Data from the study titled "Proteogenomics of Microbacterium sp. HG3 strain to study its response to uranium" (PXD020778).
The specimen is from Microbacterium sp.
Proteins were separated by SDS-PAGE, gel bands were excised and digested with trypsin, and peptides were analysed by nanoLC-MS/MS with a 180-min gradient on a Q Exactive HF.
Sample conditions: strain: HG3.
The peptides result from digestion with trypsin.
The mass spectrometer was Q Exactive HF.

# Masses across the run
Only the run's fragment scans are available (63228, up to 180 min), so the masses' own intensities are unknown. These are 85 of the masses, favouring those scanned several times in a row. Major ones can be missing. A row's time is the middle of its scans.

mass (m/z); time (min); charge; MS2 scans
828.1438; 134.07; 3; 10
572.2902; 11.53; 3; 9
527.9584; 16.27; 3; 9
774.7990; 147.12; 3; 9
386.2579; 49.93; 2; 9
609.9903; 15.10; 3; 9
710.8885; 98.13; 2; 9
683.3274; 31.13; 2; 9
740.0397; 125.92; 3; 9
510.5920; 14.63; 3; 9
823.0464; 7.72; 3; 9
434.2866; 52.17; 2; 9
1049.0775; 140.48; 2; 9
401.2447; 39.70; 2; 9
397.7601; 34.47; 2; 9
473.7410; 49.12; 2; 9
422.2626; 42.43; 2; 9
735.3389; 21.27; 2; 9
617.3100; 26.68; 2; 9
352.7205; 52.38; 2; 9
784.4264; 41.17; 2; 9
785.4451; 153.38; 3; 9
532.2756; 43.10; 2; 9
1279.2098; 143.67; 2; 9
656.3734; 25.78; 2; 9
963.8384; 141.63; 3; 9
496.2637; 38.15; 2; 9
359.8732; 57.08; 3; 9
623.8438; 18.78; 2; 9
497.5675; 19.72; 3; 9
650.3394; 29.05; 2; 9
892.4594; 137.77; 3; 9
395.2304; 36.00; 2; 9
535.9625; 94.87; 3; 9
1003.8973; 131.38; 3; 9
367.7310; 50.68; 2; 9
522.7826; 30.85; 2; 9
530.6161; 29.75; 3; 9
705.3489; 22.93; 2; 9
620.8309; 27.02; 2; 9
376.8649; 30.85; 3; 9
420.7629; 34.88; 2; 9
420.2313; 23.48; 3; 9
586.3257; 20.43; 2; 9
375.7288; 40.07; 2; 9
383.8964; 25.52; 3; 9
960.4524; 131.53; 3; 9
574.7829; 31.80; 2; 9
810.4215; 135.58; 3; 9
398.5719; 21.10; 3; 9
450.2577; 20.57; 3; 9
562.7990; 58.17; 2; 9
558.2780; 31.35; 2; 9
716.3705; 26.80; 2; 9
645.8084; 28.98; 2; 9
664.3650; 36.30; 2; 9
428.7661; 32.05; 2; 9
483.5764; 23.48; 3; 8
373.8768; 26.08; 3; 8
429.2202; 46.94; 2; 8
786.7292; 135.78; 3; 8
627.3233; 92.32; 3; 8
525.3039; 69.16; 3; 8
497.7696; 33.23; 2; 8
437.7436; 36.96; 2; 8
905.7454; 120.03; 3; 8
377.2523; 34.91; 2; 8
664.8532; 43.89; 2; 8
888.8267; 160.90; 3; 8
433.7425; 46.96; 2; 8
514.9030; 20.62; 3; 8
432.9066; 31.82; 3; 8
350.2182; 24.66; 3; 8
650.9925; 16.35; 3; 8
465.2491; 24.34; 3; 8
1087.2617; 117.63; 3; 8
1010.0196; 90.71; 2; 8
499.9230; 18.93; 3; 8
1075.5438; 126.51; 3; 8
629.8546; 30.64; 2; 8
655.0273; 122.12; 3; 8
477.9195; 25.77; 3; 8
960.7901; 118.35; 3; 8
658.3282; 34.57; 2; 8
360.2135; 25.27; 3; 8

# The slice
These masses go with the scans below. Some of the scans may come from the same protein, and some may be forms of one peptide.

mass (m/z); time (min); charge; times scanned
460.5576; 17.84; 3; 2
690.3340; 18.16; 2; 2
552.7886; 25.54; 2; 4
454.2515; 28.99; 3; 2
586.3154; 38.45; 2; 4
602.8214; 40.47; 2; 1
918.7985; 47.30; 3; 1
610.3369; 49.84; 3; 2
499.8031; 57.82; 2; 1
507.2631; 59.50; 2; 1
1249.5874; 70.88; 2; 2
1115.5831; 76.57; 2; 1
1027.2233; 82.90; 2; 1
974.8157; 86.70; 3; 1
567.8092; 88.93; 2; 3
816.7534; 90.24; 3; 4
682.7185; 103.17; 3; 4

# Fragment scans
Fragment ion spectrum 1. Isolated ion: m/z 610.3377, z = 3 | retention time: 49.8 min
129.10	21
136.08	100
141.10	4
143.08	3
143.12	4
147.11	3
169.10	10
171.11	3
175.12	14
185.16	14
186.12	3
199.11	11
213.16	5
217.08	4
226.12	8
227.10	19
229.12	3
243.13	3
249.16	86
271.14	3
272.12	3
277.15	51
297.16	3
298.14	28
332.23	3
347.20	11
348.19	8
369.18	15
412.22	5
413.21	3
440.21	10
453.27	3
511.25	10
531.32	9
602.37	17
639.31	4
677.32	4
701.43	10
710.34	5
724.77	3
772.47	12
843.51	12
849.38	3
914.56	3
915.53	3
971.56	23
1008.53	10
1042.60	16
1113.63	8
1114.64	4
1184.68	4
Assignment: unknown

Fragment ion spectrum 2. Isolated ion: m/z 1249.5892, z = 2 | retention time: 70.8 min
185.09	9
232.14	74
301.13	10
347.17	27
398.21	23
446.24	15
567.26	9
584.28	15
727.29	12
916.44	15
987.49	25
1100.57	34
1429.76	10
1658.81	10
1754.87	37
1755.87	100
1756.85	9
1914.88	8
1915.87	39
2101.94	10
Assignment: SPVNWC[Carbamidomethyl]PNDQTVLANEQVVDGR
Estimated probability: 90%
Alternative assignments: none in contention
Labelled peaks: y2+ at 232.14, y16+ at 1754.87, y10+ at 1100.57, y3+ at 347.17, y9+ at 987.49, b4+ at 398.21, y4+ at 446.24, b5+ at 584.28, y8+ at 916.44, b6-NH3+ at 727.29, int NW at 301.13, b2+ at 185.09, b5-NH3+ at 567.26, y17+ at 1914.88

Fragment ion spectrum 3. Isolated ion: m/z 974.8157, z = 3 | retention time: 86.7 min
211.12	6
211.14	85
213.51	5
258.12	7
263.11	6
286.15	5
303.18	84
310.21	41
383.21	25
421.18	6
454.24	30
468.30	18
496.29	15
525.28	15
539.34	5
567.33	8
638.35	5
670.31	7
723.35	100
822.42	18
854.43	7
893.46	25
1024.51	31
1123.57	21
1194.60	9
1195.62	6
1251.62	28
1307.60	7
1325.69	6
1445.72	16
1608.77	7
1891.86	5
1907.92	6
Assignment: LPVWAADYVLADYGHGAVMAVPAHDQR
Estimated probability: 99%
Alternative assignments: none in contention
Labelled peaks: y6+ at 723.35, b2+ at 211.14, y2+ at 303.18, b3+ at 310.21, y9+ at 1024.51, int PVWA at 454.24, y12+ at 1251.62, y8+ at 893.46, int PVW at 383.21, y10+ at 1123.57, y7+ at 822.42, a4+ at 468.30, y14+ at 1445.72, int PVWAA at 525.28, b4+ at 496.29, y11+ at 1194.60, b5+ at 567.33, y15+ at 1608.77, int WA at 258.12, y18+ at 1907.92, y2-NH3+ at 286.15, a5+ at 539.34

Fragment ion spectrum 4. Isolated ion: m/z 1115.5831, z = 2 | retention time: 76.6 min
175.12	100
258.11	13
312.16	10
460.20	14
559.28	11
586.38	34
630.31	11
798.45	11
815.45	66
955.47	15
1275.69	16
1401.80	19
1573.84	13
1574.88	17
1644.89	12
Assignment: IAGEVSSPVDVVFDGGDAALRR
Estimated probability: 60%
Alternative assignments: none in contention
Labelled peaks: y1+ at 175.12, y8+ at 815.45, y5+ at 586.38, y12+ at 1275.69, b10+ at 955.47, int AGE at 258.11, int PVD at 312.16

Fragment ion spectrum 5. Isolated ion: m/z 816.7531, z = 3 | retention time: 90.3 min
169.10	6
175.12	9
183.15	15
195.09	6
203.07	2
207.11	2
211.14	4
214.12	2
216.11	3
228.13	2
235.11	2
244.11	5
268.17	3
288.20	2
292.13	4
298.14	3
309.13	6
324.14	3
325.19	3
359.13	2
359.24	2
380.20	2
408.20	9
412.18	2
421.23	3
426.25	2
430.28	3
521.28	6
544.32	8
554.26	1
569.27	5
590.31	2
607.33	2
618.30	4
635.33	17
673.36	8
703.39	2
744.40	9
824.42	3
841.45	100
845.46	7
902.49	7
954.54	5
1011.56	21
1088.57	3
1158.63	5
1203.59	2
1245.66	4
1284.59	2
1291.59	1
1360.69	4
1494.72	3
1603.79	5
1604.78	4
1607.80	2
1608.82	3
Assignment: GHNVLNPIGWDSFGLPAENAAIR
Estimated probability: 99%
Alternative assignments: none in contention
Labelled peaks: y8+ at 841.45, y10+ at 1011.56, b6+ at 635.33, int PI-CO at 183.15, y7+ at 744.40, b4+ at 408.20, y1+ at 175.12, y6+ at 673.36, y5+ at 544.32, b8+ at 845.46, b9+ at 902.49, b5+ at 521.28, b2+ at 195.09, int PA at 169.10, b3+ at 309.13, y9+ at 954.54, y11+ at 1158.63, y15+ at 1603.79, int GW at 244.11, int PIGWD at 569.27, int PI at 211.14, y12+ at 1245.66, b6-NH3+ at 618.30, y13+ at 1360.69, int SFG at 292.13, b14+ at 1494.72, int PIG at 268.17, y8++ at 421.23, y4+ at 430.28, int PAE at 298.14, b10+ at 1088.57, int LNP at 325.19, int GW-CO at 216.11, y8-NH3+ at 824.42, y3+ at 359.24, int DS at 203.07, a4+ at 380.20, b15+ at 1607.80, int GWD at 359.13, y2+ at 288.20, int LN at 228.13, int PAEN at 412.18, int SF-CO at 207.11, int SF at 235.11, int NV at 214.12, b11+ at 1203.59, a6+ at 607.33, int PAENAA at 554.26

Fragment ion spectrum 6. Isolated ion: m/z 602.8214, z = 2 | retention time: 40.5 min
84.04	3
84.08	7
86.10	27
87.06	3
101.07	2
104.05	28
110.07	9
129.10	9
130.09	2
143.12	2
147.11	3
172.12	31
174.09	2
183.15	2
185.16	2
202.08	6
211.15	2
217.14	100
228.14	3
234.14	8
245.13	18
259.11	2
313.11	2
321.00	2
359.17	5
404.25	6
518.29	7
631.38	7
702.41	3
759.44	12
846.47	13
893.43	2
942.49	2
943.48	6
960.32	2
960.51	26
Assignment: MINSGALNGLSK
Estimated probability: 99%
Alternative assignments: none in contention
Labelled peaks: a2+ at 217.14, immonium M at 104.05, immonium L/I at 86.10, y10+ at 960.51, b2+ at 245.13, y9+ at 846.47, y8+ at 759.44, y1-H2O+ at 129.10, y2+ at 234.14, y6+ at 631.38, immonium K-NH3 at 84.08, y5+ at 518.29, y10-NH3+ at 943.48, int NS at 202.08, y4+ at 404.25, b3+ at 359.17, immonium N at 87.06, y1+ at 147.11, int IN at 228.14, y7+ at 702.41, int NS-CO at 174.09, y1-NH3+ at 130.09, y10-H2O+ at 942.49

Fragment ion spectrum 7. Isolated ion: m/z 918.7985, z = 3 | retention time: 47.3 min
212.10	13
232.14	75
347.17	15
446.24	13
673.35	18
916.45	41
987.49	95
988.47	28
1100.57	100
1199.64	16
Compared with scan 2, this peptide measures about 256.21 Da heavier. The peaks in common include that scan's y2+, y3+, y4+, y8+, y9+ and y10+.
Assignment: KKSPVNWC[Carbamidomethyl]PNDQTVLANEQVVDGR
Estimated probability: 90%
Alternative assignments: none in contention
Labelled peaks: y10+ at 1100.57, y9+ at 987.49, y2+ at 232.14, y8+ at 916.45, y11+ at 1199.64, y3+ at 347.17, int PN at 212.10, y4+ at 446.24

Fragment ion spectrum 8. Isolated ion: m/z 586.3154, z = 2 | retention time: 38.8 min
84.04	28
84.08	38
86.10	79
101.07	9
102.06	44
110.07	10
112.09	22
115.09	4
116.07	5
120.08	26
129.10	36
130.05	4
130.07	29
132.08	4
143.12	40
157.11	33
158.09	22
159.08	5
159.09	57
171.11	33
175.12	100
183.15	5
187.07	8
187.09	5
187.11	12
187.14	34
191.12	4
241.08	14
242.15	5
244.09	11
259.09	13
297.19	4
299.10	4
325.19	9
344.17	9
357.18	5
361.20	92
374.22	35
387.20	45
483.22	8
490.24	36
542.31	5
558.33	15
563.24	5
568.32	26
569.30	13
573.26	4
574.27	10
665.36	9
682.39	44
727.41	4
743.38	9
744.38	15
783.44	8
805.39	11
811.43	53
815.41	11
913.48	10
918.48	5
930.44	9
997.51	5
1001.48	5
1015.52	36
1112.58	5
Assignment: RPISIDEWR
Estimated probability: 99%
Alternative assignments: none in contention
Labelled peaks: y1+ at 175.12, y2+ at 361.20, immonium L/I at 86.10, immonium W at 159.09, b7+ at 811.43, b6+ at 682.39, immonium E at 102.06, y8+ at 1015.52, y3+ at 490.24, y1-H2O+ at 157.11, immonium E-H2O at 84.04, y1-NH3+ at 158.09, immonium R-NH3 at 112.09, y6+ at 805.39, b6-NH3+ at 665.36, y2-NH3+ at 344.17, a7+ at 783.44, b8+ at 997.51, y7+ at 918.48

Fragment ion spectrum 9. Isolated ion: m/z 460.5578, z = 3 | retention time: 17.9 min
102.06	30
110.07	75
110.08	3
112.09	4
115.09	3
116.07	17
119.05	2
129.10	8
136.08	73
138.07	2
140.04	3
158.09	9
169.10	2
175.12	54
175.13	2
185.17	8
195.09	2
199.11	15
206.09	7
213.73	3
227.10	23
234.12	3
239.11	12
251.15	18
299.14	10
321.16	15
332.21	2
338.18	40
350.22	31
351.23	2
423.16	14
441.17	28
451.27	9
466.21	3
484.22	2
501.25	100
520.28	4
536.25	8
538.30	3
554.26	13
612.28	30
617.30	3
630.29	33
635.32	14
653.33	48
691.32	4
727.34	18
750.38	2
Assignment: VLHTSDPEYYR
Estimated probability: 99%
Alternative assignments: none in contention
Labelled peaks: y3+ at 501.25, immonium H at 110.07, immonium Y at 136.08, y1+ at 175.12, b6+ at 653.33, y2+ at 338.18, y4+ at 630.29, b3+ at 350.22, immonium E at 102.06, y4-H2O+ at 612.28, int HTSD at 441.17, int PE at 227.10, int LH at 251.15, y5+ at 727.34, y2-NH3+ at 321.16, int PE-CO at 199.11, b6-H2O+ at 635.32, int HT at 239.11, y1-NH3+ at 158.09, b4+ at 451.27, a2+ at 185.17, immonium R-NH3 at 112.09, b5-H2O+ at 520.28, b5+ at 538.30, b7+ at 750.38, y3-NH3+ at 484.22, b3-H2O+ at 332.21

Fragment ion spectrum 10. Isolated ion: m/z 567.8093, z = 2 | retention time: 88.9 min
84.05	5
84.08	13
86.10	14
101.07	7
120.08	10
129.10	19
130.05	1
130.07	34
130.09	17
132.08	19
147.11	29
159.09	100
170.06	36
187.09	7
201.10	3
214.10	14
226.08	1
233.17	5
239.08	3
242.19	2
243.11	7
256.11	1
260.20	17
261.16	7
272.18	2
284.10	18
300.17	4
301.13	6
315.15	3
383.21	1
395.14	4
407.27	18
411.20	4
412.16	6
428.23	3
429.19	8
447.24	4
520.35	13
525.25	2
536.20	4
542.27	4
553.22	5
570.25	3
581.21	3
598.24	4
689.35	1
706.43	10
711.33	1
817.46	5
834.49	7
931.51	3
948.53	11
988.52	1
Assignment: WNQWLFLK
Estimated probability: 99%
Alternative assignments: none in contention
Labelled peaks: immonium W at 159.09, y1+ at 147.11, y1-H2O+ at 129.10, y3+ at 407.27, b2-NH3+ at 284.10, y1-NH3+ at 130.09, y2+ at 260.20, immonium L/I at 86.10, y4+ at 520.35, immonium K-NH3 at 84.08, y7+ at 948.53, y5+ at 706.43, immonium F at 120.08, b3+ at 429.19, immonium Q at 101.07, y6+ at 834.49, int LF at 261.16, int NQ at 243.11, b2+ at 301.13, b3-NH3+ at 412.16, int LF-CO at 233.17, immonium Q-NH3 at 84.05, y6-NH3+ at 817.46, b4-NH3+ at 598.24, int WLF at 447.24, int WL at 300.17, int NQWL at 542.27, int QWL at 428.23, y7-NH3+ at 931.51, int QW at 315.15, int WL-CO at 272.18, y2-H2O+ at 242.19, b5-NH3+ at 711.33

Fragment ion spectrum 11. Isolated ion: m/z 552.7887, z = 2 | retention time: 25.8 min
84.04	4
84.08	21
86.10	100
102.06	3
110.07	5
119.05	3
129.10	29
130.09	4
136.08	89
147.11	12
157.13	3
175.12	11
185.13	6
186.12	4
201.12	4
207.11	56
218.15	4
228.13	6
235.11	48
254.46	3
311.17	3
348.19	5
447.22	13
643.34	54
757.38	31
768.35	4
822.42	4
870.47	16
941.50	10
Assignment: YAINPVNGEK
Estimated probability: 99%
Alternative assignments: none in contention
Labelled peaks: immonium L/I at 86.10, immonium Y at 136.08, a2+ at 207.11, y6+ at 643.34, b2+ at 235.11, y7+ at 757.38, y1-H2O+ at 129.10, immonium K-NH3 at 84.08, y8+ at 870.47, y4+ at 447.22, y1+ at 147.11, y9+ at 941.50, int IN at 228.13, int AI at 185.13, b3+ at 348.19, y1-NH3+ at 130.09, immonium E-H2O at 84.04, int NPV at 311.17, immonium E at 102.06, int AI-CO at 157.13

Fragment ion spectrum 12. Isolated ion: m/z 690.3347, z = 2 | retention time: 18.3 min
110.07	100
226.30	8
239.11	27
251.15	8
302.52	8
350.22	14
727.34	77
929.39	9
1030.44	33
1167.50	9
Assignment: VLHTSDPEYYR
Estimated probability: 90%
Alternative assignments: none in contention
Labelled peaks: immonium H at 110.07, y5+ at 727.34, y8+ at 1030.44, int HT at 239.11, b3+ at 350.22, y9+ at 1167.50, y7+ at 929.39, int LH at 251.15

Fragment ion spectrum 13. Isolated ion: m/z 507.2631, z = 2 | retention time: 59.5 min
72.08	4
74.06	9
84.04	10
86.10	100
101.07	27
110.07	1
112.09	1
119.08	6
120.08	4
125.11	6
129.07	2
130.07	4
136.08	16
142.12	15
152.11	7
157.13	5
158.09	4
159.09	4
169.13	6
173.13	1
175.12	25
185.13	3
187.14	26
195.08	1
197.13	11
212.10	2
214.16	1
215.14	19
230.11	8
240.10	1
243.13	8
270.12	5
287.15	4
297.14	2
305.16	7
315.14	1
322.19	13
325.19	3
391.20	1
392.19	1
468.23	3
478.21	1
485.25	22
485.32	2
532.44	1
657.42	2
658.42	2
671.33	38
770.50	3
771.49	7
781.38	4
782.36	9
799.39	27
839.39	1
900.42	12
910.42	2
Assignment: LTQWYFR
Estimated probability: 99%
Alternative assignments: none in contention
Labelled peaks: immonium L/I at 86.10, y4+ at 671.33, immonium Q at 101.07, y5+ at 799.39, a2+ at 187.14, y1+ at 175.12, y3+ at 485.25, b2+ at 215.14, immonium Y at 136.08, y2+ at 322.19, b2-H2O+ at 197.13, immonium Q-NH3 at 84.04, immonium T at 74.06, y5-NH3+ at 782.36, int TQ at 230.11, y2-NH3+ at 305.16, immonium W at 159.09, immonium F at 120.08, int QW-CO at 287.15, y1-NH3+ at 158.09, b3-H2O+ at 325.19, y3-NH3+ at 468.23, int TQ-H2O at 212.10, int QW at 315.14, immonium R-NH3 at 112.09

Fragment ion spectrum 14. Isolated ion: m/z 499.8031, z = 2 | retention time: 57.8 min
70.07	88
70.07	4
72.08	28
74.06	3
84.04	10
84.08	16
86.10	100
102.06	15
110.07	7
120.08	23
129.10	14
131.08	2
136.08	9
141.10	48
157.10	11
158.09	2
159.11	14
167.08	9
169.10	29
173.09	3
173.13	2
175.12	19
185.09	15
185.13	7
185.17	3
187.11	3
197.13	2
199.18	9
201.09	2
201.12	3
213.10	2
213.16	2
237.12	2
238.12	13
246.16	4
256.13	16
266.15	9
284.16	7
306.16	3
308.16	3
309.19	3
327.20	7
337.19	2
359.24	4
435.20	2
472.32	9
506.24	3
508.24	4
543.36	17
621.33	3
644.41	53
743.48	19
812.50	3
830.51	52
Assignment: APSVTALLAR
Estimated probability: 99%
Alternative assignments: none in contention
Labelled peaks: immonium L/I at 86.10, immonium P at 70.07, y6+ at 644.41, y8+ at 830.51, a2+ at 141.10, b2+ at 169.10, immonium V at 72.08, y1+ at 175.12, y7+ at 743.48, y5+ at 543.36, b3+ at 256.13, int PS at 185.09, int SV-CO at 159.11, b3-H2O+ at 238.12, int PS-CO at 157.10, y4+ at 472.32, int PSV-H2O at 266.15, int PS-H2O at 167.08, int AL at 185.13, int PSV at 284.16, y3+ at 359.24, y2+ at 246.16, immonium T at 74.06, y8-H2O+ at 812.50, int TA at 173.09, int VT at 201.12, int SV at 187.11, int VT-CO at 173.13, y1-NH3+ at 158.09, b4-H2O+ at 337.19

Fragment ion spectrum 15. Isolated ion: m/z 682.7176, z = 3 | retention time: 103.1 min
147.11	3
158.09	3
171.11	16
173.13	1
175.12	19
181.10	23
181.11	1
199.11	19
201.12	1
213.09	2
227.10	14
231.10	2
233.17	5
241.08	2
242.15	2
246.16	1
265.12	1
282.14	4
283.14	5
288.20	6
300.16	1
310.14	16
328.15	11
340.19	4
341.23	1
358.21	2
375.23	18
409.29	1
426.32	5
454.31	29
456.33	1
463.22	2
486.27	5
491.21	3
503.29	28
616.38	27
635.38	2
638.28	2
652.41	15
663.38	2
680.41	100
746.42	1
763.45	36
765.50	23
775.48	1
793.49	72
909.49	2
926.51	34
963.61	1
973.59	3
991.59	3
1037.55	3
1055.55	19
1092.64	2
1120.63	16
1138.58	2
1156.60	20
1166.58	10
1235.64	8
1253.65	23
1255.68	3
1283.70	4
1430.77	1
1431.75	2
Assignment: RLALPELPTEYFIQSLR
Estimated probability: 99%
Alternative assignments: none in contention
Labelled peaks: b6+ at 680.41, b7+ at 793.49, y6+ at 763.45, y7+ at 926.51, b4+ at 454.31, y4+ at 503.29, y5+ at 616.38, a7+ at 765.50, y10+ at 1253.65, int PT-H2O at 181.10, y9+ at 1156.60, y1+ at 175.12, y8+ at 1055.55, int PT at 199.11, y3+ at 375.23, int PTE-H2O at 310.14, int PT-CO at 171.11, b10+ at 1120.63, a6+ at 652.41, int PE at 227.10, int PTE at 328.15, y10-H2O+ at 1235.64, y2+ at 288.20, a4+ at 426.32, y4-NH3+ at 486.27, b11+ at 1283.70, int LPE at 340.19, y1-NH3+ at 158.09, b9-H2O+ at 973.59, int PTEY at 491.21, b9+ at 991.59, y8-H2O+ at 1037.55, y7-NH3+ at 909.49, int TE-H2O at 213.09, a10+ at 1092.64, y9-H2O+ at 1138.58, b6-NH3+ at 663.38, y3-NH3+ at 358.21, int IQ at 242.15, int TE at 231.10, int PTEYF at 638.28, b12+ at 1430.77, y6-NH3+ at 746.42, int SL-CO at 173.13, b7-H2O+ at 775.48, int SL at 201.12, b3+ at 341.23

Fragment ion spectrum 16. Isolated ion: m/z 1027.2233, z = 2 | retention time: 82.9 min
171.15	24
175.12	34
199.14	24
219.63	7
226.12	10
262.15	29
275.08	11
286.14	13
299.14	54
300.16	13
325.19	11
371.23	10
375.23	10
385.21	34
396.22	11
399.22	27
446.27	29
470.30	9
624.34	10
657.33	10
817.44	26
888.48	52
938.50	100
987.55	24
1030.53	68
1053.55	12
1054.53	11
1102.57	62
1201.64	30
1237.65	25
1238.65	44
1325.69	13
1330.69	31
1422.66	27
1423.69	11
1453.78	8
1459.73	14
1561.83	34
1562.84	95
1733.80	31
Assignment: not identified

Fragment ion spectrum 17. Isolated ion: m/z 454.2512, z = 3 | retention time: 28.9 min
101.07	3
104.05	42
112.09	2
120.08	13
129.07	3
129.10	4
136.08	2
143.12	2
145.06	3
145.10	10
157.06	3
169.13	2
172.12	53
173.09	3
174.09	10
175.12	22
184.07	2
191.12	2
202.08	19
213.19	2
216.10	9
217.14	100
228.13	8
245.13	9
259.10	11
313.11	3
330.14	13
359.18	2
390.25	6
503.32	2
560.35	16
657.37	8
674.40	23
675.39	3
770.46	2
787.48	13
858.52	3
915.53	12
Compared with scan 6, the neutral mass is about 156.10 Da heavier. Shared peaks include that scan's b2+ and b3+. Shifted by that mass: that scan's y2+ to 390.25 (y3+ here), y4+ to 560.35 (y5+ here), y5+ to 674.40 (y6+ here), y6+ to 787.48 (y7+ here), y7+ to 858.52 (y8+ here).
Assignment: MINSGALNGLSKR
Estimated probability: 99%
Alternative assignments: none in contention
Labelled peaks: a2+ at 217.14, immonium M at 104.05, y6+ at 674.40, y1+ at 175.12, int NS at 202.08, y5+ at 560.35, int NSGA at 330.14, y7+ at 787.48, y9+ at 915.53, int NSG at 259.10, int NS-CO at 174.09, b2+ at 245.13, int SGA at 216.10, int IN at 228.13, y6-NH3+ at 657.37, y3+ at 390.25, int GA at 129.07, int GA-CO at 101.07, y8+ at 858.52, int SG at 145.06, immonium R-NH3 at 112.09, b3+ at 359.18, y7-NH3+ at 770.46, int NS-H2O at 184.07

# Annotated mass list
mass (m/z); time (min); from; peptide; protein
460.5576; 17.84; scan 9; VLHTSDPEYYR; leuS
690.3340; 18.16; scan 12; VLHTSDPEYYR; leuS
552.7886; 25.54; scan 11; YAINPVNGEK; leuS
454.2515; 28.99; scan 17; MINSGALNGLSKR; leuS
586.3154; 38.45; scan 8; RPISIDEWR; Branched-chain amino acid aminotransferase (A0ACD4B1Y8)
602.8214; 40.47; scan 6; MINSGALNGLSK; leuS
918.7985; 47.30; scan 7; KKSPVNWC[Carbamidomethyl]PNDQTVLANEQVVDGR; leuS
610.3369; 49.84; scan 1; unknown; -
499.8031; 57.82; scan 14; APSVTALLAR; -
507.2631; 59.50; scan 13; LTQWYFR; leuS
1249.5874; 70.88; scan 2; SPVNWC[Carbamidomethyl]PNDQTVLANEQVVDGR; leuS
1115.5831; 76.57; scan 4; IAGEVSSPVDVVFDGGDAALRR (uncertain); leuS, if the peptide is right
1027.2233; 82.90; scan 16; unknown; -
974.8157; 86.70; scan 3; LPVWAADYVLADYGHGAVMAVPAHDQR; leuS
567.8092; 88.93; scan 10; WNQWLFLK; leuS
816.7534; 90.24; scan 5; GHNVLNPIGWDSFGLPAENAAIR; leuS
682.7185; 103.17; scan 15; RLALPELPTEYFIQSLR; Branched-chain amino acid aminotransferase (A0ACD4B1Y8)

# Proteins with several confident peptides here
- Scans 2, 3, 5, 6, 7, 9, 10, 11, 12, 13 and 17: 10 peptides of Leucine--tRNA ligase (leuS, A0A4Y4B777, Microbacterium maritypicum). These scans cover residues 86-108, 140-158, 168-191, 204-210, 330-366 and 428-440 of its 863 residues. Scan 4 may belong here too.
- Scans 8 and 15: 2 peptides of Branched-chain amino acid aminotransferase (NMQ05_10025, A0ACD4B1Y8, Microbacterium maritypicum). These scans cover residues 115-131 and 290-298 of its 366 residues.